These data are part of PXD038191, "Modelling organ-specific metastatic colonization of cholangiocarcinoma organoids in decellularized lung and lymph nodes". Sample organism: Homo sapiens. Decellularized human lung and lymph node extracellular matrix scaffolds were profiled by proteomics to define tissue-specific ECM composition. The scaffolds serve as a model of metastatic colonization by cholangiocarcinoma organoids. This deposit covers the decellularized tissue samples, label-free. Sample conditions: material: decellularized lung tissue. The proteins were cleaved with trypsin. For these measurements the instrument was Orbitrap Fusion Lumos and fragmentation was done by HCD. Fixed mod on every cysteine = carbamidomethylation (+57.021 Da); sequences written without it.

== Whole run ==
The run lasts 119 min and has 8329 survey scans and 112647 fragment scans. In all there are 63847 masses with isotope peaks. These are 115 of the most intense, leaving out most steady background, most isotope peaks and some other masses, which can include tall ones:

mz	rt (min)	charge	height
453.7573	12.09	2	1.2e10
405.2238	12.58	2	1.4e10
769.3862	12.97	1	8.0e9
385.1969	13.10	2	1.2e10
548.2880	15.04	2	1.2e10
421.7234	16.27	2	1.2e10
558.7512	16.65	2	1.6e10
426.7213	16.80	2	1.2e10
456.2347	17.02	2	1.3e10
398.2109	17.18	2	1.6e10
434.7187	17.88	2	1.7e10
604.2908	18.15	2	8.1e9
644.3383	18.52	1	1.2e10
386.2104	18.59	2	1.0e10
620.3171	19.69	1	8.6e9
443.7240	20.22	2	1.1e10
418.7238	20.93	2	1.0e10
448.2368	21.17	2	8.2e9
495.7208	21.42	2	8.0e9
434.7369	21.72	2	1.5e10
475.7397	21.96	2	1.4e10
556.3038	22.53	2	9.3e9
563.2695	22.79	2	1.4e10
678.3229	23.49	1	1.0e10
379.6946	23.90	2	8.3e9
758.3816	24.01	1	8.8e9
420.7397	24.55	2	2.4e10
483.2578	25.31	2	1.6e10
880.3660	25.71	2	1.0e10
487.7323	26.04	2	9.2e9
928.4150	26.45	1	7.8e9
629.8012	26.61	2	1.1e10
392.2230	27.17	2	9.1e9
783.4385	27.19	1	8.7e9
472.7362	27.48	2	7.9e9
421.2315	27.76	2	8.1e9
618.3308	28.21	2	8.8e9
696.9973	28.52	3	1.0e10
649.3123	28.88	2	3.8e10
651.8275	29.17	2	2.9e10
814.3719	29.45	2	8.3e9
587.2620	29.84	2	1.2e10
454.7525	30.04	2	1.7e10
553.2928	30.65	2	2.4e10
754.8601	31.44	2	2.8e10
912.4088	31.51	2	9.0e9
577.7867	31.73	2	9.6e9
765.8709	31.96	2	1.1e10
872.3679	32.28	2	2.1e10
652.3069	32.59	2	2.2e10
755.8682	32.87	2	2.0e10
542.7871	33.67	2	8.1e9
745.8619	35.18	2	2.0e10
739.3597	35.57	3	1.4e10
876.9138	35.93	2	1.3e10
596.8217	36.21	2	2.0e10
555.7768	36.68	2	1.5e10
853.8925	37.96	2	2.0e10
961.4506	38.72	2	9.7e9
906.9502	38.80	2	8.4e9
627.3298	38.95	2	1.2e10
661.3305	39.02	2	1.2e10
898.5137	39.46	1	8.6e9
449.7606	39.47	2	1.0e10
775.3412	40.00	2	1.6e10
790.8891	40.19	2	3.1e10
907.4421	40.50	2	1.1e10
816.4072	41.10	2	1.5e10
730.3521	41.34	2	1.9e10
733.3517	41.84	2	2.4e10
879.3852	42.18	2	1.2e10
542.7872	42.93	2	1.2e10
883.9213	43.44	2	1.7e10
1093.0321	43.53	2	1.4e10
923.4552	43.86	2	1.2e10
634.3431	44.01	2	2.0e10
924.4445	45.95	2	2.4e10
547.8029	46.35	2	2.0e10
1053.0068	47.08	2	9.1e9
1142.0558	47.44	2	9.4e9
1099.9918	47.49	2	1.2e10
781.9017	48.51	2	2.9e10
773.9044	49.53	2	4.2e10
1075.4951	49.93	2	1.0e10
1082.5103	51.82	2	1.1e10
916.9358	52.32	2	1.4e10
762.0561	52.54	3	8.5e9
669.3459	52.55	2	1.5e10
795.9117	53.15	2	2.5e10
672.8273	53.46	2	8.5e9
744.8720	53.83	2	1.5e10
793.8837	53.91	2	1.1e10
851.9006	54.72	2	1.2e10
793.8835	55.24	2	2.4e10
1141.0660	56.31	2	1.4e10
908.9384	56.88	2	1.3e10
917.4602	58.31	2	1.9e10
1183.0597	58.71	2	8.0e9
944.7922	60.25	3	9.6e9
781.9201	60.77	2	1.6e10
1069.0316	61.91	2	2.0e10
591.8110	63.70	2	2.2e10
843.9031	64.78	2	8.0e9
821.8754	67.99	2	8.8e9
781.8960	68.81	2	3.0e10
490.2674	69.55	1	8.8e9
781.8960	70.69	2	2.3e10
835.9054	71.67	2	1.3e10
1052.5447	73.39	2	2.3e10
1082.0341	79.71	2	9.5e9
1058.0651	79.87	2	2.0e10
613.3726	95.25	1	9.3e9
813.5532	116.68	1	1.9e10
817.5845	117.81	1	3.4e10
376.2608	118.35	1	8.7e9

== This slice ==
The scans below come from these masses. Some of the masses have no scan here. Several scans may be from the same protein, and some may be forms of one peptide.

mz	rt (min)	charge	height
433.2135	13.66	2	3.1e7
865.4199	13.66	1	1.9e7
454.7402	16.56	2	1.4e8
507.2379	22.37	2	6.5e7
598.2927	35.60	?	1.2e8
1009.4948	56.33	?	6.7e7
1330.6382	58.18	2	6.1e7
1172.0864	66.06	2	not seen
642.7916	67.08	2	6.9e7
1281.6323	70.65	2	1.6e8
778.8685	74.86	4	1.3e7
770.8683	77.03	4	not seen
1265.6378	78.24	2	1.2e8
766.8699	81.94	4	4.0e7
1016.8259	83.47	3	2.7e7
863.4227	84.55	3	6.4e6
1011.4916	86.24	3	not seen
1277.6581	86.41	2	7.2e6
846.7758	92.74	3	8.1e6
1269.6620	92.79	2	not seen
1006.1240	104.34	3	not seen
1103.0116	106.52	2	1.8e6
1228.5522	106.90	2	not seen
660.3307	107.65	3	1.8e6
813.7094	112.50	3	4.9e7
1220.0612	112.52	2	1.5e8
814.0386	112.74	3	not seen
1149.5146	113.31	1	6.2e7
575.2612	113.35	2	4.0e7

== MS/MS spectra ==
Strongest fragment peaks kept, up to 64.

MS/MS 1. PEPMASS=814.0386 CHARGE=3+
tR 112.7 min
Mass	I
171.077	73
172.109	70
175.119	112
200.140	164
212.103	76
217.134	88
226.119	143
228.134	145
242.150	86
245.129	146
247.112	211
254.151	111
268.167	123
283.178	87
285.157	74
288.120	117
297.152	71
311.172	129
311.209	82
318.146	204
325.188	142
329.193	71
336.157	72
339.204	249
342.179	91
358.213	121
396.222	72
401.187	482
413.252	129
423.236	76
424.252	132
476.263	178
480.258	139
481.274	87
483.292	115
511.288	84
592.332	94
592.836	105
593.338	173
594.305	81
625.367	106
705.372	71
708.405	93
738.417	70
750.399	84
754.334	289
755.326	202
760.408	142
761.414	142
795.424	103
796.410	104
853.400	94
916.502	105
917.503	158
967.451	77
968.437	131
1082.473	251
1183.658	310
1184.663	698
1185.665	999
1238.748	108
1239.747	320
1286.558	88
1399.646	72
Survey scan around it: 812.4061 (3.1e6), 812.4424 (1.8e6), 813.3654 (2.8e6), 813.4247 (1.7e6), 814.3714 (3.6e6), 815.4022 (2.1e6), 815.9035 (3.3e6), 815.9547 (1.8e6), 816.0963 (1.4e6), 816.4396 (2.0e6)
Putative peptide: FSTMPFLFCNINN(+0.98)VCNFASR (50%); or FSTMPFLFCNIN(+0.98)NVCNFASR (30%); or FTTMPFLFCNVNDVCNFASR (5%)
From: Collagen alpha-1(IV) chain (COL4A1, P02462)
Peaks accounted for (top candidate):
175.119 y(1)+
245.129 y(2)-NH3+
318.146 b(3)-H2O+
336.157 b(3)+
480.258 y(4)+
594.305 y(5)+
754.334 y(6)+
853.400 y(7)+
968.437 y(8)+
1082.473 y(9)+

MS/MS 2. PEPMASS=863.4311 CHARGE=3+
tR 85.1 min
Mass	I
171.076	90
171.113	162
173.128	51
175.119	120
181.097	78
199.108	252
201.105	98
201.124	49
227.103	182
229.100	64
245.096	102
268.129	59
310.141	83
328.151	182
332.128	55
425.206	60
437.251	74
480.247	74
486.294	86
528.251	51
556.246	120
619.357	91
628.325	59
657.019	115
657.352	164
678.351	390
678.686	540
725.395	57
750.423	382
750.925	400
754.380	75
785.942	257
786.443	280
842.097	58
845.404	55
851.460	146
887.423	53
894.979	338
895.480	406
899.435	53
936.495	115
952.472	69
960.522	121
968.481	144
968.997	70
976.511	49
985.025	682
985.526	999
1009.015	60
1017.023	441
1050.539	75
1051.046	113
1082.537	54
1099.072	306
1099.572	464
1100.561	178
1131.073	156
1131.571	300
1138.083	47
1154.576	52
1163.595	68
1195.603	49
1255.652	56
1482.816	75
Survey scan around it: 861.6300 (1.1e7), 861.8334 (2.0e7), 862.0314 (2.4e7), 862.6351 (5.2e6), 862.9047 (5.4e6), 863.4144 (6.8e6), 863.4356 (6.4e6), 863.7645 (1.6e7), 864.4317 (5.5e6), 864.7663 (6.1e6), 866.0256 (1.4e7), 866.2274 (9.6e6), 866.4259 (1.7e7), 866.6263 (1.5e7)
Putative peptide: TPEPMPM(+15.99)SMAPITGENIRPFISR (90%); or TPEPMP(+15.99)MSMAPITGENIRPFISR (10%)
These differ only in where the modification sits.
From: Collagen alpha-1(IV) chain (COL4A1, P02462)
Peaks accounted for (top candidate):
171.113 a(2)+
175.119 y(1)+
181.097 b(2)-H2O+
199.108 b(2)+
310.141 b(3)-H2O+
328.151 b(3)+
332.128 internal PM(+15.99)S
425.206 b(4)+
528.251 a(5)+
556.246 b(5)+
619.357 y(5)+
750.423 y(13)++
750.925 y(13)++ iso1
754.380 y(20)+++
785.942 y(14)++
786.443 y(14)++ iso1
842.097 precursor-CH4SO+++
851.460 y(15)++
894.979 y(16)++
895.480 y(16)++ iso1
985.025 y(18)-CH4SO++
985.526 y(18)-CH4SO++ iso1
1017.023 y(18)++
1050.539 y(19)-CH4SO++
1051.046 y(19)-CH4SO++ iso1
1082.537 y(19)++
1099.072 y(20)-CH4SO++
1099.572 y(20)-CH4SO++ iso1
1131.073 y(20)++
1131.571 y(20)++ iso1
1163.595 y(21)-CH4SO++
1195.603 y(21)++
1482.816 y(13)-NH3+

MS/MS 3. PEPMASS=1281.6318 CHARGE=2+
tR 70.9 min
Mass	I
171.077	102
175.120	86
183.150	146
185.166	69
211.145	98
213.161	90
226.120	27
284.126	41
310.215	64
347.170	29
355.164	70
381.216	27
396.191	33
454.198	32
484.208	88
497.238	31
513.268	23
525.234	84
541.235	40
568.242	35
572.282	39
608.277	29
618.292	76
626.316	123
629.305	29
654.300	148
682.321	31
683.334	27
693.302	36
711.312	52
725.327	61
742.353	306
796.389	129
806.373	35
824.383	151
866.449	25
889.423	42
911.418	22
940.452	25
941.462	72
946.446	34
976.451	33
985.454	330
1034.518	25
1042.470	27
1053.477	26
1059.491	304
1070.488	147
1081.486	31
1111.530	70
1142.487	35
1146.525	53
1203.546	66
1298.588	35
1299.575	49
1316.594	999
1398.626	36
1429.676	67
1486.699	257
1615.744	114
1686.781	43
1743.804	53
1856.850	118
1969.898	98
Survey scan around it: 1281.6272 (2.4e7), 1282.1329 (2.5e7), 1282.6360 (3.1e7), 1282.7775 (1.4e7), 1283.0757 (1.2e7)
Putative peptide: IVPLP(+15.99)GP(+15.99)P(+15.99)GAEGLP(+15.99)GSP(+15.99)GFP(+15.99)GPQGDR (75%); or other (25%)
From: Collagen alpha-1(IV) chain (COL4A1, P02462), if the peptide is right
Peaks accounted for:
171.077 internal P(+15.99)G
175.120 y(1)+
183.150 internal PL-CO
185.166 a(2)+
211.145 internal PL
213.161 b(2)+
226.120 internal PQ
284.126 internal P(+15.99)GP(+15.99)
310.215 b(3)+
347.170 y(3)+
355.164 internal P(+15.99)P(+15.99)GA
381.216 internal PLP(+15.99)G
396.191 internal P(+15.99)GPQ
454.198 internal P(+15.99)GP(+15.99)P(+15.99)G
484.208 internal P(+15.99)P(+15.99)GAE
525.234 internal P(+15.99)GP(+15.99)P(+15.99)GA
568.242 internal P(+15.99)GPQGD
572.282 y(5)+
629.305 y(6)+
725.327 y(7)-NH3+
742.353 y(7)+
889.423 y(8)+
946.446 y(9)+
976.451 y(20)-H2O++
985.454 y(20)++
1042.470 y(10)-NH3+
1059.491 y(10)+
1070.488 y(22)++
1146.525 y(11)+
1203.546 y(12)+
1298.588 y(13)-H2O+
1299.575 y(13)-NH3+
1316.594 y(13)+
1429.676 y(14)+
1486.699 y(15)+
1615.744 y(16)+
1686.781 y(17)+
1743.804 y(18)+
1856.850 y(19)+
1969.898 y(20)+

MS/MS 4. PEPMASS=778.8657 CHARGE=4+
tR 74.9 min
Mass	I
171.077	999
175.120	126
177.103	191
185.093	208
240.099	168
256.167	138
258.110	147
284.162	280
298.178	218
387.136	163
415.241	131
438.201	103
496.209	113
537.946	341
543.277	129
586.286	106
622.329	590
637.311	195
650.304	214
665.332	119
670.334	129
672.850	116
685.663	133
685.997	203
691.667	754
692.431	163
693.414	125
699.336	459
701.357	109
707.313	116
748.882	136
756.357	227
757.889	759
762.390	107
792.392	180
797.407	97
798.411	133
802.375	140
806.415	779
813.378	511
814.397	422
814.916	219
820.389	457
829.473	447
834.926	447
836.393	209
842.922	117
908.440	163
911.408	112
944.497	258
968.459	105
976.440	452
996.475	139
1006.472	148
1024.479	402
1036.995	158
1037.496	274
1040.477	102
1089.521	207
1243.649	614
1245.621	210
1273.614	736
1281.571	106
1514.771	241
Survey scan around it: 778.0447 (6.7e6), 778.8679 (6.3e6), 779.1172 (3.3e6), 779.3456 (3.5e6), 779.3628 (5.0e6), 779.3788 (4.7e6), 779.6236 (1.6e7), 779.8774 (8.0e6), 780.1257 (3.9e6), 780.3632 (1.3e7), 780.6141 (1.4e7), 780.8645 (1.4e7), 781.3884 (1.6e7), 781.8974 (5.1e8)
Putative peptide: GFP(+15.99)GPP(+15.99)GP(+15.99)DGLP(+15.99)GSM(+15.99)GPP(+15.99)GTP(+15.99)SVDHGFLVTR (15%); or GFP(+15.99)GP(+15.99)P(+15.99)GPDGLP(+15.99)GSM(+15.99)GPP(+15.99)GTP(+15.99)SVDHGFLVTR (15%); or other (70%)
These differ only in where the modification sits.
From: Collagen alpha-1(IV) chain (COL4A1, P02462), if the peptide is right
Peaks accounted for (top candidate):
175.120 y(1)+
177.103 a(2)+
240.099 internal P(+15.99)GS-H2O
258.110 internal P(+15.99)GS
284.162 internal GLP(+15.99)
415.241 y(7)++
438.201 internal P(+15.99)GPP(+15.99)G
496.209 internal PP(+15.99)GP(+15.99)D
537.946 y(15)+++
622.329 y(11)++
672.850 y(12)++
691.667 y(20)+++
701.357 y(13)++
748.882 y(14)-H2O++
757.889 y(14)++
797.407 y(15)-H2O++
806.415 y(15)++
829.473 y(7)+
834.926 y(16)++
908.440 y(17)++
944.497 y(8)+
1036.995 y(20)++
1037.496 y(20)++ iso1
1040.477 b(11)+
1243.649 y(11)+
1514.771 y(14)+

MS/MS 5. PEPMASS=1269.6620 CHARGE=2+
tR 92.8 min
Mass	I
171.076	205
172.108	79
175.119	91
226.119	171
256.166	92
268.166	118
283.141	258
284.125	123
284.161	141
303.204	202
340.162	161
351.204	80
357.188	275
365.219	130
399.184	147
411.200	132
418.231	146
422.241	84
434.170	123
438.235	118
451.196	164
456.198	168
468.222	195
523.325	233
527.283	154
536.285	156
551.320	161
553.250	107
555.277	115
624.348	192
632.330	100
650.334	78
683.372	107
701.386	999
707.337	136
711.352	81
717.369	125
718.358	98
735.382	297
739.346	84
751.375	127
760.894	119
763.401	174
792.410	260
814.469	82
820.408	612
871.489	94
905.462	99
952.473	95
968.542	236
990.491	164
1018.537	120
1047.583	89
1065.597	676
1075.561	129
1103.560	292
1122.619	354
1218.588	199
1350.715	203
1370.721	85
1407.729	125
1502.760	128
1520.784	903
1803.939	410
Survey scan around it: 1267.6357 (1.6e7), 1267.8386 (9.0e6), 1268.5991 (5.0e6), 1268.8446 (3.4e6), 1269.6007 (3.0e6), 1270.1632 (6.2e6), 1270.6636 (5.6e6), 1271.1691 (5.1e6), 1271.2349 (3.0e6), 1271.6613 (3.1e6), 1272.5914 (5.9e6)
Putative peptide: GPQGQPGLP(+15.99)GLP(+15.99)GPMGPPGLP(+15.99)GIDGVK (75%); or other (25%)
From: Collagen alpha-1(IV) chain (COL4A1, P02462), if the peptide is right
Peaks accounted for:
171.076 internal P(+15.99)G
226.119 internal PQ
268.166 internal PGL
283.141 b(3)+
284.161 internal GLP(+15.99)
303.204 y(3)+
340.162 b(4)+
365.219 internal PPGL
411.200 internal PQGQ
418.231 y(4)+
438.235 internal PGLP(+15.99)G
451.196 b(5)-NH3+
468.222 b(5)+
551.320 internal PGLP(+15.99)GL
555.277 internal P(+15.99)GIDGV
683.372 y(7)-H2O+
701.386 y(7)+
717.369 b(8)-H2O+
718.358 b(8)-NH3+
735.382 b(8)+
760.894 y(16)++
814.469 y(8)+
871.489 y(9)+
968.542 y(10)+
1018.537 b(11)+
1047.583 y(11)-H2O+
1065.597 y(11)+
1122.619 y(12)+
1350.715 y(14)+
1407.729 y(15)+
1502.760 y(16)-H2O+
1520.784 y(16)+
1803.939 y(19)+

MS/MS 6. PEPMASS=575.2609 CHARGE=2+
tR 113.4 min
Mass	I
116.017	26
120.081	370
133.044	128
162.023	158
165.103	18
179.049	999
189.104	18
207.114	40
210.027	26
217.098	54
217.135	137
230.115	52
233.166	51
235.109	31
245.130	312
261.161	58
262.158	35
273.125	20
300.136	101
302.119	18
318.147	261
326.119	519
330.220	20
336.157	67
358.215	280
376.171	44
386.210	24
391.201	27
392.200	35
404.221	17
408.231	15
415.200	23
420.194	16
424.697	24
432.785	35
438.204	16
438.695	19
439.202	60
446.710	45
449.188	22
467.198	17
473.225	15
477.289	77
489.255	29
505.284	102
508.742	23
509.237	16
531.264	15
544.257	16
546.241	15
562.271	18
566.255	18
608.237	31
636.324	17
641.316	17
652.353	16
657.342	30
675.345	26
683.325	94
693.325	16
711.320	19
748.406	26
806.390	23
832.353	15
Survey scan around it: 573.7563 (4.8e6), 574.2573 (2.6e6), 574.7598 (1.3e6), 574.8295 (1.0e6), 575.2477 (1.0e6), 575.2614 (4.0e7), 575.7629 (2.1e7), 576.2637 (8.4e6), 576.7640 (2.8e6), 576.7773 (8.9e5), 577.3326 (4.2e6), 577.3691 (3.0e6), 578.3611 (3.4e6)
Putative peptide: FSTMPFLFC (99%)
From: Collagen alpha-1(IV) chain (COL4A1, P02462)
Peaks accounted for:
120.081 imm F
133.044 imm C(cam)
179.049 y(1)+
207.114 a(2)+
217.098 b(2)-H2O+
217.135 internal PF-CO
233.166 internal FL-CO
235.109 b(2)+
245.130 internal PF
261.161 internal FL
318.147 b(3)-H2O+
326.119 y(2)+
336.157 b(3)+
358.215 internal PFL
376.171 internal MPF
408.231 internal FLF
439.202 y(3)+
449.188 b(4)-H2O+
467.198 b(4)+
489.255 internal MPFL
505.284 internal PFLF
546.241 b(5)-H2O+
566.255 precursor-H2O++
683.325 y(5)+
711.320 b(6)+
806.390 b(7)-H2O+

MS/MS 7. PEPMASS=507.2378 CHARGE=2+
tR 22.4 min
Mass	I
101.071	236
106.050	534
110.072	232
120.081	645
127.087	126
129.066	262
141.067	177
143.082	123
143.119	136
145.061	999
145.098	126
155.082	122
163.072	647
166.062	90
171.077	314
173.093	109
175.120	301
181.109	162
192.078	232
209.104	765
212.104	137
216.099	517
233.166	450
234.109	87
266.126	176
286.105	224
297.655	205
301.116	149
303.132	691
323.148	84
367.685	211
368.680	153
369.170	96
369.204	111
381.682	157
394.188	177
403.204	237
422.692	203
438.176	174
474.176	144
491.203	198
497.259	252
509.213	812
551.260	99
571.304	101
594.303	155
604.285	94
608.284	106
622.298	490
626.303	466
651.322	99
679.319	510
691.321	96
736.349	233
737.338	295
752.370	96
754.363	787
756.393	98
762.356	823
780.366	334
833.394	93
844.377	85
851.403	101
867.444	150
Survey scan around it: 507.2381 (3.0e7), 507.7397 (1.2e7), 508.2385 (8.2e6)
Putative peptide: AHGQDLGTAGS (99%)
From: Collagen alpha-1(IV) chain (COL4A1, P02462) (or a close relative)
Peaks accounted for:
101.071 imm Q
106.050 y(1)+
110.072 imm H
129.066 internal AG
145.061 y(2)-H2O+
145.098 internal TA-CO
155.082 internal TA-H2O
163.072 y(2)+
173.093 internal TA
181.109 a(2)+
209.104 b(2)+
216.099 y(3)-H2O+
234.109 y(3)+
266.126 b(3)+
301.116 internal GQD
323.148 internal HGQ
381.682 b(8)-H2O++
394.188 b(4)+
438.176 internal HGQD
491.203 b(5)-H2O+
509.213 b(5)+
594.303 a(6)+
604.285 b(6)-H2O+
622.298 b(6)+
651.322 a(7)+
679.319 b(7)+
752.370 a(8)+
762.356 b(8)-H2O+
780.366 b(8)+
833.394 b(9)-H2O+
851.403 b(9)+

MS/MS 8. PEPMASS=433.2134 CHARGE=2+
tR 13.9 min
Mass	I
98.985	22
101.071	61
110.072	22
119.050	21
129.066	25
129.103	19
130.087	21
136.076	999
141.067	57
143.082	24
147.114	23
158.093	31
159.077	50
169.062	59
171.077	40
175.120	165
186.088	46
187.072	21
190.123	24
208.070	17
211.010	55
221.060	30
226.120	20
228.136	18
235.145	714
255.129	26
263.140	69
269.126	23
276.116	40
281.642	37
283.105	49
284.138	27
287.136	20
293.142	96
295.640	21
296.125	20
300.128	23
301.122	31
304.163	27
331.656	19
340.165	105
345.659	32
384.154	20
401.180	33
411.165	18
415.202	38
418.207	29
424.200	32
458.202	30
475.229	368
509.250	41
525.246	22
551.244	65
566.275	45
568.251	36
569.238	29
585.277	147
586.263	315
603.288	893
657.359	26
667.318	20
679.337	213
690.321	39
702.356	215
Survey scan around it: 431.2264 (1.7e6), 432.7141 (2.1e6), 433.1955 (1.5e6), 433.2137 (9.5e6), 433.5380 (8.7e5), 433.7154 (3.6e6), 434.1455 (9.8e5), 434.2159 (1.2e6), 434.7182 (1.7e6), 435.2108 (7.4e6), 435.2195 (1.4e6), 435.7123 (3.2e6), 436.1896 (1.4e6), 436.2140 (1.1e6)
Putative peptide: YVQGNER (99%)
From: Collagen alpha-1(IV) chain (COL4A1, P02462)
Peaks accounted for:
101.071 imm Q
136.076 imm Y
158.093 y(1)-NH3+
175.120 y(1)+
186.088 internal QG
228.136 internal VQ
235.145 a(2)+
263.140 b(2)+
287.136 y(2)-NH3+
293.142 y(5)-H2O++
304.163 y(2)+
401.180 y(3)-NH3+
418.207 y(3)+
458.202 y(4)-NH3+
475.229 y(4)+
585.277 y(5)-H2O+
586.263 y(5)-NH3+
603.288 y(5)+
702.356 y(6)+

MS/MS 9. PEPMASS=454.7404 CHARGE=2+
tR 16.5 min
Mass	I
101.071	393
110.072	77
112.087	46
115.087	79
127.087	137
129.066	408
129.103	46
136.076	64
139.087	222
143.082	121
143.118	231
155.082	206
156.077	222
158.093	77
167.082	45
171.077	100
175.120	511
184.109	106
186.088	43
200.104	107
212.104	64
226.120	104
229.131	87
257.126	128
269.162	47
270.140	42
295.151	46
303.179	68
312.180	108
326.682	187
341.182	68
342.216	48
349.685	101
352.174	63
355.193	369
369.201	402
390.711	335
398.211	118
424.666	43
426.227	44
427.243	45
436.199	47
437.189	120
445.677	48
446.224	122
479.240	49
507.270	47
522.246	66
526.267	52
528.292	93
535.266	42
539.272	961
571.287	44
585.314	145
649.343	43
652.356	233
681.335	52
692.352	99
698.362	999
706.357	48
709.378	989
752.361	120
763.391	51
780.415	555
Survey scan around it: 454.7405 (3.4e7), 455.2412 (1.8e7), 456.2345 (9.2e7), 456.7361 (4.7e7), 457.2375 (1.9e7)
Putative peptide: NAARTGYR (30%); or other (70%)
From: Phosphoribosyl pyrophosphate synthase-associated protein 1 (PRPSAP1, Q14558), if the peptide is right
Peaks accounted for:
112.087 imm R-NH3
136.076 imm Y
158.093 a(2)+
175.120 y(1)+
186.088 b(2)+
229.131 a(3)+
257.126 b(3)+
326.682 y(5)++
446.224 precursor-NH3++
652.356 y(5)+

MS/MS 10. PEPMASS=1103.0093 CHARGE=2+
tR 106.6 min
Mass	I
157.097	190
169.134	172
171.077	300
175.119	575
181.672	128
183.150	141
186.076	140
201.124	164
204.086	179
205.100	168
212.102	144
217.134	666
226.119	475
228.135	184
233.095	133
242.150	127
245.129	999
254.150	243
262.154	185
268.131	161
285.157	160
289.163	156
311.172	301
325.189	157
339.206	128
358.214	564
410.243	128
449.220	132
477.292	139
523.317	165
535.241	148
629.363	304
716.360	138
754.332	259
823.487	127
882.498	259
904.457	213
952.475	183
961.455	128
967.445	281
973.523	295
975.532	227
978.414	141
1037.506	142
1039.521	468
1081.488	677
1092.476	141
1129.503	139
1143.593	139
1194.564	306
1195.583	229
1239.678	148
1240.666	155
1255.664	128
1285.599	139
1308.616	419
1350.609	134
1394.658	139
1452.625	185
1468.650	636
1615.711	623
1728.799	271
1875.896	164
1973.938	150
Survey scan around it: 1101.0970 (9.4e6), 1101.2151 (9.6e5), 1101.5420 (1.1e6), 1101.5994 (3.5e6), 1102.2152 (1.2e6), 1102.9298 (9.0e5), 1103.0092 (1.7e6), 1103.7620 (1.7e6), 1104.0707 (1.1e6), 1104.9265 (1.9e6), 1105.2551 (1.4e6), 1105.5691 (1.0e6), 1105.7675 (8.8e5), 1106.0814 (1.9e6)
Putative peptide: TMPFLFCNINNVCNFASR (99%)
From: Collagen alpha-1(IV) chain (COL4A1, P02462)
Peaks accounted for:
175.119 y(1)+
205.100 a(2)+
233.095 b(2)+
245.129 y(2)-NH3+
262.154 y(2)+
358.214 internal PFL
754.332 y(6)+
967.445 y(8)+
1081.488 y(9)+
1194.564 y(10)+
1308.616 y(11)+
1468.650 y(12)+
1615.711 y(13)+
1728.799 y(14)+

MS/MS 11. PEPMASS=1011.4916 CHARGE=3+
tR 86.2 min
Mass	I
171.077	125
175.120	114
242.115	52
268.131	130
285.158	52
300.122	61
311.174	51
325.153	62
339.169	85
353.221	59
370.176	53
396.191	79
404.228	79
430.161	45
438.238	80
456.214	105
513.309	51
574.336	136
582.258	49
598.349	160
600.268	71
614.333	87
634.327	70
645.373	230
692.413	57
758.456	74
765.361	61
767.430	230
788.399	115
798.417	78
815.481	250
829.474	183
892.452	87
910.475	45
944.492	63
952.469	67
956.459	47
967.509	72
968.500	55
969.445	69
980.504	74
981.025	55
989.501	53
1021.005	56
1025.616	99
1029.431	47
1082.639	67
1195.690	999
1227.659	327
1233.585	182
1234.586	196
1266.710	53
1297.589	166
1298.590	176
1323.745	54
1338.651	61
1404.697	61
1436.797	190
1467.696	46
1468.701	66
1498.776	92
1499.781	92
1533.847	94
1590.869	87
Putative peptide: GFPGPPGPDGLP(+15.99)GSMGPP(+15.99)GTPSVDHGFLVTR (35%); or other (65%)
From: Collagen alpha-1(IV) chain (COL4A1, P02462), if the peptide is right
Peaks accounted for:
175.120 y(1)+
614.333 y(11)++
692.413 y(6)+
798.417 y(15)++
829.474 y(7)+
892.452 y(17)++
944.492 y(8)+
1021.005 y(20)++
1227.659 y(11)+
1498.776 y(14)+
1499.781 y(14)+ iso1

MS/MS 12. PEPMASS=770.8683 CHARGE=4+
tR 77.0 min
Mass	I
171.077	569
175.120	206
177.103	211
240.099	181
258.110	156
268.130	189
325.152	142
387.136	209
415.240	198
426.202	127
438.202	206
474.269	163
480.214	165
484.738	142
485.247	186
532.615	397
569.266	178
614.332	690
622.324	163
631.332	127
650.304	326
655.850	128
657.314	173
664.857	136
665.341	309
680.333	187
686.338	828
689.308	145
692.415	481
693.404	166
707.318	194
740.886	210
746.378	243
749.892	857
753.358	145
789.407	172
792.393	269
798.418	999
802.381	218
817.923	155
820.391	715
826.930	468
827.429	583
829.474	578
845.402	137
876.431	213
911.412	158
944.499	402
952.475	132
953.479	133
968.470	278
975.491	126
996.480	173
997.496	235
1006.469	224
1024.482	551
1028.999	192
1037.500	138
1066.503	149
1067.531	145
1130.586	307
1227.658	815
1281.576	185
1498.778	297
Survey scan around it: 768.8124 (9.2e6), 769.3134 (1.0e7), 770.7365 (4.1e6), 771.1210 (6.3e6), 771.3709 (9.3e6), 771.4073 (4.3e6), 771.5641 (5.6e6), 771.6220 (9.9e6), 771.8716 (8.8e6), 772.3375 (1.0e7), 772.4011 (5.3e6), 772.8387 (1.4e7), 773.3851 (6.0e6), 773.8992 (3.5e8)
Putative peptide: GFP(+15.99)GPP(+15.99)GPDGLP(+15.99)GSM(+15.99)GPP(+15.99)GTPSVDHGFLVTR (35%); or other (65%)
From: Collagen alpha-1(IV) chain (COL4A1, P02462), if the peptide is right
Peaks accounted for:
171.077 internal P(+15.99)G
175.120 y(1)+
177.103 a(2)+
240.099 internal P(+15.99)GS-H2O
258.110 internal P(+15.99)GS
268.130 internal P(+15.99)GP
325.152 internal GPP(+15.99)G
415.240 y(7)++
438.202 internal P(+15.99)GPP(+15.99)G
480.214 internal PP(+15.99)GPD
532.615 y(15)+++
614.332 y(11)++
655.850 y(12)-H2O++
664.857 y(12)++
686.338 y(20)+++
692.415 y(6)+
740.886 y(14)-H2O++
749.892 y(14)++
789.407 y(15)-H2O++
798.418 y(15)++
817.923 y(16)-H2O++
826.930 y(16)++
827.429 y(16)++ iso1
829.474 y(7)+
944.499 y(8)+
996.480 a(11)+
1006.469 b(11)-H2O+
1024.482 b(11)+
1028.999 y(20)++
1227.658 y(11)+
1281.576 b(14)+
1498.778 y(14)+

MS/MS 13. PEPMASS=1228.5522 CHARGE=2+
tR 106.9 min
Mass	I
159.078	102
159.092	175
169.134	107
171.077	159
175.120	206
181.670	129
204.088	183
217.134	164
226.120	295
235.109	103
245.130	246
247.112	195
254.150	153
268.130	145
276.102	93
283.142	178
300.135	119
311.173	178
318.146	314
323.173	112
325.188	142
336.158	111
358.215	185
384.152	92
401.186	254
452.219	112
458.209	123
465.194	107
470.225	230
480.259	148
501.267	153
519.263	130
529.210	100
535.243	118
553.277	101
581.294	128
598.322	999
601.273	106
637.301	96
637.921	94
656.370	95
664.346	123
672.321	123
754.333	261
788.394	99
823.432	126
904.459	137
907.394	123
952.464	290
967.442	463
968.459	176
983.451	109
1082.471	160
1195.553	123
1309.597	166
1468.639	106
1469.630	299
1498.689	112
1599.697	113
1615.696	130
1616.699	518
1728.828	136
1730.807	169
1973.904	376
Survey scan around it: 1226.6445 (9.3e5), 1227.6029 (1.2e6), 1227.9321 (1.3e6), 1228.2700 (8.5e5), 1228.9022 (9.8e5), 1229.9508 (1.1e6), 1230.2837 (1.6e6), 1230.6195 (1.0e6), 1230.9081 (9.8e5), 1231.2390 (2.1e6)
Against scan 10, the neutral mass is about 251.09 Da heavier. Recurring here: that scan's y(1)+, y(6)+ and y(8)+.
Putative peptide: FSTM(+15.99)PFLFCNIN(+0.98)NVCNFASR (98%)
From: Collagen alpha-1(IV) chain (COL4A1, P02462)
Peaks accounted for:
175.120 y(1)+
235.109 b(2)+
318.146 b(3)-H2O+
336.158 b(3)+
358.215 internal PFL
480.259 y(4)+
754.333 y(6)+
967.442 y(8)+
1082.471 y(9)+
1195.553 y(10)+
1309.597 y(11)+
1469.630 y(12)+
1616.699 y(13)+
1973.904 y(16)+

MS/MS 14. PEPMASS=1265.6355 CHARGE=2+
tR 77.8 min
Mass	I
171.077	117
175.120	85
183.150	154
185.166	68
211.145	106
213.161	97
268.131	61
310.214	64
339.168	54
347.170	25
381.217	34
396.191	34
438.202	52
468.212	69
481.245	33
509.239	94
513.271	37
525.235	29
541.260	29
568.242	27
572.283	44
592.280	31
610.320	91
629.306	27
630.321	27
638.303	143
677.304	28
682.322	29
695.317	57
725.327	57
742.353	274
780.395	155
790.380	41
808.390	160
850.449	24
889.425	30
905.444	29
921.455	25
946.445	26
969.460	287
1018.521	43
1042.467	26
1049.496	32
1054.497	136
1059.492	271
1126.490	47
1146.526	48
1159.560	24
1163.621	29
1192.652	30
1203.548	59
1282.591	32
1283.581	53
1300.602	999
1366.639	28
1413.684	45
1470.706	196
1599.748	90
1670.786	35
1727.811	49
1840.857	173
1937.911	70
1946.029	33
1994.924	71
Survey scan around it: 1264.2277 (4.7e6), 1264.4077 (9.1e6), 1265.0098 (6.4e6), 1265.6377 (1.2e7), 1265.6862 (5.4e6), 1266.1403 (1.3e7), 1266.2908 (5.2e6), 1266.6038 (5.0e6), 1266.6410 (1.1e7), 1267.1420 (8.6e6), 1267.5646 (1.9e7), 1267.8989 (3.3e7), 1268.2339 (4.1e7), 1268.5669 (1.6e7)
Putative peptide: IVPLP(+15.99)GPP(+15.99)GAEGLPGSP(+15.99)GFP(+15.99)GPQGDR (75%); or other (25%)
From: Collagen alpha-1(IV) chain (COL4A1, P02462), if the peptide is right
Peaks accounted for:
171.077 internal P(+15.99)G
175.120 y(1)+
183.150 internal PL-CO
185.166 a(2)+
211.145 internal PL
213.161 b(2)+
268.131 internal P(+15.99)GP
310.214 b(3)+
339.168 internal PP(+15.99)GA
347.170 y(3)+
381.217 internal PLP(+15.99)G
396.191 internal P(+15.99)GPQ
438.202 internal P(+15.99)GPP(+15.99)G
468.212 internal PP(+15.99)GAE
509.239 internal P(+15.99)GPP(+15.99)GA
525.235 internal PP(+15.99)GAEG
568.242 internal P(+15.99)GPQGD
572.283 y(5)+
629.306 y(6)+
725.327 y(7)-NH3+
742.353 y(7)+
889.425 y(8)+
946.445 y(9)+
969.460 y(20)++
1042.467 y(10)-NH3+
1054.497 y(22)++
1059.492 y(10)+
1146.526 y(11)+
1159.560 y(24)++
1203.548 y(12)+
1282.591 y(13)-H2O+
1283.581 y(13)-NH3+
1300.602 y(13)+
1413.684 y(14)+
1470.706 y(15)+
1599.748 y(16)+
1670.786 y(17)+
1727.811 y(18)+
1840.857 y(19)+
1937.911 y(20)+
1994.924 y(21)+

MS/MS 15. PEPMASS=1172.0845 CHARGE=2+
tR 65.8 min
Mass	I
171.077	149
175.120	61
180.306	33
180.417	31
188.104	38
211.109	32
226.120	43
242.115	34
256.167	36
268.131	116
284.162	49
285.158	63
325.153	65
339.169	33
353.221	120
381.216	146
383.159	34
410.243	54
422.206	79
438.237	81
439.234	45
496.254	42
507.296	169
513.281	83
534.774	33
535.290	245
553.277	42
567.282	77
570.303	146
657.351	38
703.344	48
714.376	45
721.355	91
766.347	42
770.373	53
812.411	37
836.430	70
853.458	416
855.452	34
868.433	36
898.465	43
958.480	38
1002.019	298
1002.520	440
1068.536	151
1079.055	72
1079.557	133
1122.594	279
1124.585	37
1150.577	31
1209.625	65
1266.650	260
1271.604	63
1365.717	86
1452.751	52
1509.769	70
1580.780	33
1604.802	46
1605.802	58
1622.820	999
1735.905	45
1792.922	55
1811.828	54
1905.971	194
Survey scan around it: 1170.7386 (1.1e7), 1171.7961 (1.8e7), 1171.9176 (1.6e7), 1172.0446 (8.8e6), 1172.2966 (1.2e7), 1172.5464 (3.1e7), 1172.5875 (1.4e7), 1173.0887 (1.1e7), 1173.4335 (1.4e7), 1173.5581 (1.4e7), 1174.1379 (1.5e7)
Putative peptide: GEPGPP(+15.99)GLP(+15.99)GSVGSP(+15.99)GVP(+15.99)GIGPP(+15.99)GAR (70%); or other (30%)
From: Collagen alpha-1(IV) chain (COL4A1, P02462), if the peptide is right
Peaks accounted for:
171.077 internal P(+15.99)G
175.120 y(1)+
211.109 internal PP(+15.99)
242.115 internal P(+15.99)GA
268.131 internal GPP(+15.99)
284.162 internal P(+15.99)GL
325.153 internal GPP(+15.99)G
339.169 internal PP(+15.99)GA
381.216 internal PP(+15.99)GL
422.206 internal PGPP(+15.99)G
438.237 internal P(+15.99)GIGP
496.254 y(5)-NH3+
513.281 y(5)+
535.290 internal PGPP(+15.99)GL
553.277 y(6)-NH3+
570.303 y(6)+
703.344 b(8)-H2O+
721.355 b(8)+
836.430 y(9)-NH3+
853.458 y(9)+
1002.019 y(22)++
1002.520 y(22)++ iso1
1079.055 y(24)++
1079.557 y(24)++ iso1
1122.594 y(12)+
1209.625 y(13)+
1266.650 y(14)+
1365.717 y(15)+
1452.751 y(16)+
1509.769 y(17)+
1604.802 y(18)-H2O+
1605.802 y(18)-NH3+
1622.820 y(18)+
1735.905 y(19)+
1792.922 y(20)+
1905.971 y(21)+

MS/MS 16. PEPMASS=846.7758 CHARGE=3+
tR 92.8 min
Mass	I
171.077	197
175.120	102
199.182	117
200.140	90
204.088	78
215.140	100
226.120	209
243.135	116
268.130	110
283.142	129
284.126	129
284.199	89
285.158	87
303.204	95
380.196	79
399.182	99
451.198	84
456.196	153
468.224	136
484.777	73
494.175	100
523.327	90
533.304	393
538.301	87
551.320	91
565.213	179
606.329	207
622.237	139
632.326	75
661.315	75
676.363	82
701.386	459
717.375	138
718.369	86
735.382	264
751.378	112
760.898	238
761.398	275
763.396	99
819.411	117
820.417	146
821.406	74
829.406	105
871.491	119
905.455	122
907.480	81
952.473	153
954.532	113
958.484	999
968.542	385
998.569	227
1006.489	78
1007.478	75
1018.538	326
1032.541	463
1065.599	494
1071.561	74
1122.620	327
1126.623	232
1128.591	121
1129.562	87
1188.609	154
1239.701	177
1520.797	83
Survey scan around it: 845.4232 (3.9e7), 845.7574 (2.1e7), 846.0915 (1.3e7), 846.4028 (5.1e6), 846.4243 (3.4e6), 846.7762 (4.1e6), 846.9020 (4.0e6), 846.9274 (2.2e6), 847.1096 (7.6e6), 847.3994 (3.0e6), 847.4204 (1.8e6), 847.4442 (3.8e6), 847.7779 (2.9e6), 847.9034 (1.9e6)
Putative peptide: GPQGQPGLP(+15.99)GLP(+15.99)GPMGPPGLP(+15.99)GIDGVK (35%); or other (65%)
From: Collagen alpha-1(IV) chain (COL4A1, P02462), if the peptide is right
Peaks accounted for:
268.130 internal P(+15.99)GP
283.142 b(3)+
303.204 y(3)+
451.198 b(5)-NH3+
456.196 internal P(+15.99)GPMG
468.224 b(5)+
484.777 y(10)++
533.304 y(11)++
551.320 internal PGLP(+15.99)GL
701.386 y(7)+
717.375 b(8)-H2O+
735.382 b(8)+
760.898 y(16)++
761.398 y(16)++ iso1
871.491 y(9)+
905.455 b(10)+
968.542 y(10)+
1018.538 b(11)+
1065.599 y(11)+
1122.620 y(12)+
1128.591 y(24)++
1188.609 b(13)+
1520.797 y(16)+

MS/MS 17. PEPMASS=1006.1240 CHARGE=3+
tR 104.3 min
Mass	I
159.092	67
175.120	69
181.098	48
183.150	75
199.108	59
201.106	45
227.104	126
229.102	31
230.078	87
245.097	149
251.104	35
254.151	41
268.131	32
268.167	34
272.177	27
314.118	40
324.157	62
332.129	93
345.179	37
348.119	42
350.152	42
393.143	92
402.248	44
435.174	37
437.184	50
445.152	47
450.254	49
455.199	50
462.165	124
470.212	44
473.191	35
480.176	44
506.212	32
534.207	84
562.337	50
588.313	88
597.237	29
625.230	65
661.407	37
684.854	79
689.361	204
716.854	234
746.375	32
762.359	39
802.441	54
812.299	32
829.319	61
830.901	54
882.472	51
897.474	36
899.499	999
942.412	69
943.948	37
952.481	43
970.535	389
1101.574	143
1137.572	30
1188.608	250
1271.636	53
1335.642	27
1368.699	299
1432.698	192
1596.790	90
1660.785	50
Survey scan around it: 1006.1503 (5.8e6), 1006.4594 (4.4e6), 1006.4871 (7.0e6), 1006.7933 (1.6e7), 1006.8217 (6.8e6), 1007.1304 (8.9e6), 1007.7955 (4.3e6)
Putative peptide: NDYSYWLSTPEPMPM(+15.99)SMAPITGENIR (90%); or NDYSYWLSTPEPMP(+15.99)MSMAPITGENIR (5%)
These differ only in where the modification sits.
From: Collagen alpha-1(IV) chain (COL4A1, P02462)
Peaks accounted for (top candidate):
159.092 imm W
175.120 y(1)+
181.098 internal TP-H2O
199.108 internal TP
201.106 internal PM-CO
227.104 internal PE
229.102 internal PM
230.078 b(2)+
245.097 internal PM(+15.99)
251.104 internal YS
314.118 internal PM(+15.99)S-H2O
324.157 internal PEP
332.129 internal PM(+15.99)S
350.152 internal YW
393.143 b(3)+
402.248 y(3)+
437.184 internal SYW
450.254 y(8)++
455.199 internal PEPM
462.165 b(4)-H2O+
473.191 internal PMPM(+15.99)
480.176 b(4)+
534.207 internal PM(+15.99)SMA
588.313 y(5)+
625.230 b(5)-H2O+
684.854 y(13)-CH4SO++
689.361 y(6)+
716.854 y(13)++
802.441 y(7)+
812.299 b(6)-NH3+
829.319 b(6)+
830.901 y(15)++
882.472 y(8)-NH3+
899.499 y(8)+
942.412 b(7)+
943.948 y(17)++
970.535 y(9)+
1101.574 y(10)+
1188.608 y(11)+
1335.642 y(12)+
1368.699 y(13)-CH4SO+
1432.698 y(13)+
1596.790 y(15)-CH4SO+
1660.785 y(15)+

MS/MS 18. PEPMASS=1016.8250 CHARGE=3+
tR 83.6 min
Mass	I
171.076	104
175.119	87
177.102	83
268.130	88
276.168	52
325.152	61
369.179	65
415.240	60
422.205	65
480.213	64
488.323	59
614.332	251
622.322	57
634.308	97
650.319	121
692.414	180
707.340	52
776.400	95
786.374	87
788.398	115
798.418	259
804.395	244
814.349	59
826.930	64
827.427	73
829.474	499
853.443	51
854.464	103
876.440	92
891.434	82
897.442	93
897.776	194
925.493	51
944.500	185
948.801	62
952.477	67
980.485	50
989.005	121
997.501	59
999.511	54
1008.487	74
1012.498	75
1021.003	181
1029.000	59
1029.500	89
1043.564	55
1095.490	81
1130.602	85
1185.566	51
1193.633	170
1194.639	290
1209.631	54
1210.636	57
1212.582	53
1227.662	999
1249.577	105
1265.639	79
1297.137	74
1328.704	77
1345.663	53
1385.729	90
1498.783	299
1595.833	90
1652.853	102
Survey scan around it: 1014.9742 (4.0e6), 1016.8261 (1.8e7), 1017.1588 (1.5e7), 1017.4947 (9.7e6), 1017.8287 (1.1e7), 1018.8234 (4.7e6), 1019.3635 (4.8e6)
Putative peptide: GFPGPP(+15.99)GPDGLP(+15.99)GSMGPP(+15.99)GTPSVDHGFLVTR (60%); or other (40%)
From: Collagen alpha-1(IV) chain (COL4A1, P02462), if the peptide is right
Peaks accounted for:
171.076 internal P(+15.99)G
175.119 y(1)+
177.102 a(2)+
268.130 internal GPP(+15.99)
276.168 y(2)+
325.152 internal GPP(+15.99)G
369.179 internal PP(+15.99)GT
415.240 y(7)++
422.205 internal PGPP(+15.99)G
480.213 internal PP(+15.99)GPD
488.323 y(4)+
614.332 y(11)++
692.414 y(6)+
798.418 y(15)++
826.930 y(16)++
827.427 y(16)++ iso1
829.474 y(7)+
944.500 y(8)+
948.801 y(29)+++
980.485 a(11)+
1008.487 b(11)+
1012.498 y(20)-NH3++
1021.003 y(20)++
1043.564 y(9)+
1130.602 y(10)+
1210.636 y(11)-NH3+
1227.662 y(11)+
1297.137 y(26)++
1328.704 y(12)+
1345.663 y(27)++
1385.729 y(13)+
1498.783 y(14)+
1595.833 y(15)+
1652.853 y(16)+

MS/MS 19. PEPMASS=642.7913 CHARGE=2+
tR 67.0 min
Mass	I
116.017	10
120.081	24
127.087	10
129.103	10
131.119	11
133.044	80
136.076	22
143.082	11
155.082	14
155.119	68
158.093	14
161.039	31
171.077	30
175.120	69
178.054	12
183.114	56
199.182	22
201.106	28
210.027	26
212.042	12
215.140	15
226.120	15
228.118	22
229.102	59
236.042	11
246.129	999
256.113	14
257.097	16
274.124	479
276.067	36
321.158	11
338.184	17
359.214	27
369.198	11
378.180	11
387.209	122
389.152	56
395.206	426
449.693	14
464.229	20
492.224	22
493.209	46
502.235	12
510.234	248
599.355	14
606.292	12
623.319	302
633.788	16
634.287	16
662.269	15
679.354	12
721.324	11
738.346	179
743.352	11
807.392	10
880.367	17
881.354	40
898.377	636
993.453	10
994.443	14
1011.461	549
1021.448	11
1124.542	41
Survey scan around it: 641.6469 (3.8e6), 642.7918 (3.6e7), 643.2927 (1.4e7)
Putative peptide: CLICDIDGYR (99%)
From: Collagen alpha-1(IV) chain (COL4A1, P02462)
Peaks accounted for:
133.044 a(1)+
136.076 imm Y
158.093 y(1)-NH3+
175.120 y(1)+
246.129 a(2)+
256.113 b(2)-H2O+
274.124 b(2)+
276.067 internal CD
321.158 y(2)-NH3+
338.184 y(2)+
359.214 a(3)+
369.198 b(3)-H2O+
378.180 y(3)-NH3+
387.209 b(3)+
389.152 internal ICD
395.206 y(3)+
449.693 y(7)++
492.224 y(4)-H2O+
493.209 y(4)-NH3+
502.235 internal LICD
510.234 y(4)+
606.292 y(5)-NH3+
623.319 y(5)+
633.788 precursor-H2O++
634.287 precursor-H2O++ iso1
662.269 b(5)+
721.324 y(6)-NH3+
738.346 y(6)+
880.367 y(7)-H2O+
881.354 y(7)-NH3+
898.377 y(7)+
993.453 y(8)-H2O+
994.443 y(8)-NH3+
1011.461 y(8)+
1124.542 y(9)+

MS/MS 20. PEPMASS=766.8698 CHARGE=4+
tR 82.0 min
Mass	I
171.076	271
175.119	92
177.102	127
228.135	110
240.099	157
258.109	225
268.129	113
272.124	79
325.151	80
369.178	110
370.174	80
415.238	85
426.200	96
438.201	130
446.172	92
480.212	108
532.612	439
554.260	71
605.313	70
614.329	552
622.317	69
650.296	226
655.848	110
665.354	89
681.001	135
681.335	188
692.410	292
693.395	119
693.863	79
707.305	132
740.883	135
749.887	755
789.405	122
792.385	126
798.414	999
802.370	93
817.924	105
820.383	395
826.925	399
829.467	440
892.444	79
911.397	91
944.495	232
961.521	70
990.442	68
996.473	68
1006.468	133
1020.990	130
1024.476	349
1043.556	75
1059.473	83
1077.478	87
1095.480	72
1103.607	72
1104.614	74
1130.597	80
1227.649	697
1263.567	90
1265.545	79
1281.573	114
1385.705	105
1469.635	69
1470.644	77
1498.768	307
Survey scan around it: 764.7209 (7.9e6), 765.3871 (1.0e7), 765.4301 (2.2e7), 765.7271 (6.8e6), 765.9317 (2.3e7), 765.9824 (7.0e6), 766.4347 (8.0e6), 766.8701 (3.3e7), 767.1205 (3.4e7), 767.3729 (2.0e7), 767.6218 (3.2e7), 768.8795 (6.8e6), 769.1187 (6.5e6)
Putative peptide: GFP(+15.99)GPP(+15.99)GPDGLP(+15.99)GSMGPP(+15.99)GTPSVDHGFLVTR (30%); or other (70%)
From: Collagen alpha-1(IV) chain (COL4A1, P02462), if the peptide is right
Peaks accounted for:
171.076 internal P(+15.99)G
175.119 y(1)+
177.102 a(2)+
240.099 internal P(+15.99)GS-H2O
258.109 internal P(+15.99)GS
268.129 internal P(+15.99)GP
272.124 internal P(+15.99)GT
325.151 internal GPP(+15.99)G
369.178 internal PP(+15.99)GT
415.238 y(7)++
438.201 internal P(+15.99)GPP(+15.99)G
446.172 internal P(+15.99)GSMG
480.212 internal PP(+15.99)GPD
532.612 y(15)+++
614.329 y(11)++
655.848 y(12)-H2O++
681.001 y(20)+++
681.335 y(20)+++ iso1
692.410 y(6)+
740.883 y(14)-H2O++
749.887 y(14)++
789.405 y(15)-H2O++
798.414 y(15)++
817.924 y(16)-H2O++
826.925 y(16)++
829.467 y(7)+
892.444 y(17)++
911.397 b(10)+
944.495 y(8)+
996.473 a(11)+
1006.468 b(11)-H2O+
1020.990 y(20)++
1024.476 b(11)+
1043.556 y(9)+
1130.597 y(10)+
1227.649 y(11)+
1263.567 b(14)-H2O+
1281.573 b(14)+
1469.635 b(16)+
1470.644 b(16)+ iso1
1498.768 y(14)+

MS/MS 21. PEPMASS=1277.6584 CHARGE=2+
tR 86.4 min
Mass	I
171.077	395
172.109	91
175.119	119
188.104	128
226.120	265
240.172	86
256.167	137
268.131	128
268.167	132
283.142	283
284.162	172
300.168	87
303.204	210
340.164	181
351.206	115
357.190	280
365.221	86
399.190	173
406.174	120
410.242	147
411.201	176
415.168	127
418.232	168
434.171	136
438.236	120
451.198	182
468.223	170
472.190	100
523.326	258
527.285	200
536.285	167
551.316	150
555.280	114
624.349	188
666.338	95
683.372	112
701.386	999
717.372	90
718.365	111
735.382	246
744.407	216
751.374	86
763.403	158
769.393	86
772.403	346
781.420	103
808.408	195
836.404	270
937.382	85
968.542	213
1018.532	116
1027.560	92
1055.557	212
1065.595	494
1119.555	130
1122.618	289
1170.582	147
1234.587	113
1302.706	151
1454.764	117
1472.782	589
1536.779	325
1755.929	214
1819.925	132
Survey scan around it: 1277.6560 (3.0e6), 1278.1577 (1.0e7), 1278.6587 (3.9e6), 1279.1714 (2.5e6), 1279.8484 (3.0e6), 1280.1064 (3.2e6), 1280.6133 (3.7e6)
Putative peptide: GPQGQPGLP(+15.99)GLP(+15.99)GPM(+15.99)GPPGLP(+15.99)GIDGVK (20%); or GPQGQPGLP(+15.99)GLP(+15.99)GP(+15.99)MGPPGLP(+15.99)GIDGVK (15%); or other (65%)
These differ only in where the modification sits.
From: Collagen alpha-1(IV) chain (COL4A1, P02462), if the peptide is right
Peaks accounted for (top candidate):
268.131 internal P(+15.99)GP
268.167 internal PGL
283.142 b(3)+
284.162 internal GLP(+15.99)
303.204 y(3)+
340.164 b(4)+
365.221 internal PPGL
399.190 internal P(+15.99)GID
411.201 internal PQGQ
415.168 internal P(+15.99)GPM(+15.99)
418.232 y(4)+
438.236 internal PGLP(+15.99)G
451.198 b(5)-NH3+
468.223 b(5)+
472.190 internal P(+15.99)GPM(+15.99)G
555.280 internal P(+15.99)GIDGV
683.372 y(7)-H2O+
701.386 y(7)+
717.372 b(8)-H2O+
735.382 b(8)+
968.542 y(10)+
1018.532 b(11)+
1065.595 y(11)+
1122.618 y(12)+
1302.706 y(14)-CH4SO+
1472.782 y(16)-CH4SO+
1536.779 y(16)+
1755.929 y(19)-CH4SO+
1819.925 y(19)+

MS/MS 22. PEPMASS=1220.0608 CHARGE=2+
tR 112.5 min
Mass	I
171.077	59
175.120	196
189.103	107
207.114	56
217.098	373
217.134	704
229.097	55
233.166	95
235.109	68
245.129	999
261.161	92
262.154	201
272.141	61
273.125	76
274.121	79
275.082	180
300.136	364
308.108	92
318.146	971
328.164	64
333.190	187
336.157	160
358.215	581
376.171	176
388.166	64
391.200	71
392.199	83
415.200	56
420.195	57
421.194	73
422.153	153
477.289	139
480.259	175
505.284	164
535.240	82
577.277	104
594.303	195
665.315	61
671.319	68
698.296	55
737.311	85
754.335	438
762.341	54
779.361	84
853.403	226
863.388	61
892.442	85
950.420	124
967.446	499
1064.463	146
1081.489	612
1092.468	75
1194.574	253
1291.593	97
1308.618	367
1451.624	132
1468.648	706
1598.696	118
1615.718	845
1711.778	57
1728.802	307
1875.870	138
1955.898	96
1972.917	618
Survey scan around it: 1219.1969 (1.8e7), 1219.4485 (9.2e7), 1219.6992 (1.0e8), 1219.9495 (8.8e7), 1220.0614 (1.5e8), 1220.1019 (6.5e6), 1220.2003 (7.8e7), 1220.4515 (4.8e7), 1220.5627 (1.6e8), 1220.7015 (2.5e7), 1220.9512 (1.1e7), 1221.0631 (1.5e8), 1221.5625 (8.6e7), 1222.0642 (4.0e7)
Against scan 10, the neutral mass is about 234.10 Da heavier. Recurring here: scan 10's y(6)+, y(8)+, y(9)+, y(10)+, y(11)+, y(12)+, y(13)+ and y(14)+.
Putative peptide: FSTMPFLFCNINNVCNFASR (99%)
From: Collagen alpha-1(IV) chain (COL4A1, P02462)
Peaks accounted for:
175.120 y(1)+
207.114 a(2)+
217.098 b(2)-H2O+
217.134 internal PF-CO
229.097 internal NN
233.166 internal FL-CO
235.109 b(2)+
245.129 internal PF
261.161 internal FL
262.154 y(2)+
275.082 internal CN
308.108 internal FC
318.146 b(3)-H2O+
328.164 internal NNV
333.190 y(3)+
336.157 b(3)+
358.215 internal PFL
376.171 internal MPF
388.166 internal CNI
421.194 internal LFC
422.153 internal FCN
480.259 y(4)+
505.284 internal PFLF
535.240 internal LFCN
577.277 y(5)-NH3+
594.303 y(5)+
665.315 internal PFLFC
737.311 y(6)-NH3+
754.335 y(6)+
779.361 internal PFLFCN
853.403 y(7)+
950.420 y(8)-NH3+
967.446 y(8)+
1064.463 y(9)-NH3+
1081.489 y(9)+
1194.574 y(10)+
1291.593 y(11)-NH3+
1308.618 y(11)+
1451.624 y(12)-NH3+
1468.648 y(12)+
1598.696 y(13)-NH3+
1615.718 y(13)+
1711.778 y(14)-NH3+
1728.802 y(14)+
1875.870 y(15)+
1955.898 y(16)-NH3+
1972.917 y(16)+

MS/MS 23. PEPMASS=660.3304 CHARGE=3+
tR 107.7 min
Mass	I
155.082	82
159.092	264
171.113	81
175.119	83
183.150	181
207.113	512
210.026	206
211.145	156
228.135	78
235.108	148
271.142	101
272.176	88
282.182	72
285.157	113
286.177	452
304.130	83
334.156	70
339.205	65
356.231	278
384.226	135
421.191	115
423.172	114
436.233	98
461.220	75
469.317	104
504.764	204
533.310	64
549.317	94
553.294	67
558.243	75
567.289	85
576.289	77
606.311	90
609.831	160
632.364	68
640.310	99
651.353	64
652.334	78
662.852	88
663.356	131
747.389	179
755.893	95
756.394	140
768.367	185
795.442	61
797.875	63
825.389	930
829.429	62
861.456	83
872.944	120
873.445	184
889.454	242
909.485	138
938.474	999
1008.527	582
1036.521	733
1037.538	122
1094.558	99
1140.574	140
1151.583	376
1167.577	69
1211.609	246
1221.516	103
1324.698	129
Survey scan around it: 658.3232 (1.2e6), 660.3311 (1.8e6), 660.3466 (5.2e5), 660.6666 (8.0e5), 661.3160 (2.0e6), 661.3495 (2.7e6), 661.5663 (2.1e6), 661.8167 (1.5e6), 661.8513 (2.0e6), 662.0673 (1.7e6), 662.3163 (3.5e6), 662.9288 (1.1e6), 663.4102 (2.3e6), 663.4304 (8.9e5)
Putative peptide: AYSFWLATIERSEMFK (90%)
From: Collagen alpha-1(IV) chain (COL4A1, P02462)
Peaks accounted for:
159.092 imm W
207.113 a(2)+
235.108 b(2)+
286.177 internal LAT
304.130 b(3)-H2O+
421.191 internal SFW
606.311 y(10)++
662.852 y(11)++
663.356 y(11)++ iso1
755.893 y(12)++
756.394 y(12)++ iso1
768.367 b(6)+
829.429 y(13)++
872.944 y(14)++
873.445 y(14)++ iso1
1140.574 y(9)+
1211.609 y(10)+
1324.698 y(11)+

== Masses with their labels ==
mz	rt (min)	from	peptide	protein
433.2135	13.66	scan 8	YVQGNER	COL4A1
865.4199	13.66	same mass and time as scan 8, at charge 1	YVQGNER	COL4A1
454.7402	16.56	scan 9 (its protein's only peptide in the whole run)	NAARTGYR (only a guess)	PRPSAP1, if the peptide is right (rests on one peptide)
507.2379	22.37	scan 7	AHGQDLGTAGS	COL4A1 (or a close relative)
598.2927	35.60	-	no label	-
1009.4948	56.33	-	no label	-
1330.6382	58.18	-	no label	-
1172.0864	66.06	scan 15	GEPGPP(+15.99)GLP(+15.99)GSVGSP(+15.99)GVP(+15.99)GIGPP(+15.99)GAR (uncertain)	COL4A1, if the peptide is right
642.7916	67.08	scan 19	CLICDIDGYR	COL4A1
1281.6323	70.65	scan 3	IVPLP(+15.99)GP(+15.99)P(+15.99)GAEGLP(+15.99)GSP(+15.99)GFP(+15.99)GPQGDR (uncertain)	COL4A1, if the peptide is right
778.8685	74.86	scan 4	GFP(+15.99)GPP(+15.99)GP(+15.99)DGLP(+15.99)GSM(+15.99)GPP(+15.99)GTP(+15.99)SVDHGFLVTR (only a guess)	COL4A1, if the peptide is right
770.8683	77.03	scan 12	GFP(+15.99)GPP(+15.99)GPDGLP(+15.99)GSM(+15.99)GPP(+15.99)GTPSVDHGFLVTR (only a guess)	COL4A1, if the peptide is right
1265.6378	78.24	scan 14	IVPLP(+15.99)GPP(+15.99)GAEGLPGSP(+15.99)GFP(+15.99)GPQGDR (uncertain)	COL4A1, if the peptide is right
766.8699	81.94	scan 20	GFP(+15.99)GPP(+15.99)GPDGLP(+15.99)GSMGPP(+15.99)GTPSVDHGFLVTR (only a guess)	COL4A1, if the peptide is right
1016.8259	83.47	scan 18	GFPGPP(+15.99)GPDGLP(+15.99)GSMGPP(+15.99)GTPSVDHGFLVTR (uncertain)	COL4A1, if the peptide is right
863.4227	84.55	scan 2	TPEPMPM(+15.99)SMAPITGENIRPFISR (site uncertain)	COL4A1
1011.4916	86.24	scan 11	GFPGPPGPDGLP(+15.99)GSMGPP(+15.99)GTPSVDHGFLVTR (only a guess)	COL4A1, if the peptide is right
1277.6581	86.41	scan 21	GPQGQPGLP(+15.99)GLP(+15.99)GPM(+15.99)GPPGLP(+15.99)GIDGVK (only a guess)	COL4A1, if the peptide is right
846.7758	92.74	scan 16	GPQGQPGLP(+15.99)GLP(+15.99)GPMGPPGLP(+15.99)GIDGVK (only a guess)	COL4A1, if the peptide is right
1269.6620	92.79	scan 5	GPQGQPGLP(+15.99)GLP(+15.99)GPMGPPGLP(+15.99)GIDGVK (uncertain)	COL4A1, if the peptide is right
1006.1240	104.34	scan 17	NDYSYWLSTPEPMPM(+15.99)SMAPITGENIR (site uncertain)	COL4A1
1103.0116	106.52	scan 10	TMPFLFCNINNVCNFASR	COL4A1
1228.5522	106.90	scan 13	FSTM(+15.99)PFLFCNIN(+0.98)NVCNFASR	COL4A1
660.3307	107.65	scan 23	AYSFWLATIERSEMFK	COL4A1
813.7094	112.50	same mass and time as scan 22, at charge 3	FSTMPFLFCNINNVCNFASR	COL4A1
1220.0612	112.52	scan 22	FSTMPFLFCNINNVCNFASR	COL4A1
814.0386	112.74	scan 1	FSTMPFLFCNINN(+0.98)VCNFASR (modification uncertain)	COL4A1
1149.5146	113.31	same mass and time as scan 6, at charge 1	FSTMPFLFC	COL4A1
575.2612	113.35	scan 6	FSTMPFLFC	COL4A1

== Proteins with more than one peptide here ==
- Scans 1, 2, 6, 7, 8, 10, 13, 17, 19, 22 and 23: 9 peptides of Collagen alpha-1(IV) chain (COL4A1, P02462). These scans cover residues 467-476, 1475-1492, 1497-1547 and 1628-1643 of its 1669 residues. 1 of the peptides could also come from a close relative. Scans 3, 4, 5, 11, 12, 14, 15, 16, 18, 20 and 21 may belong here too.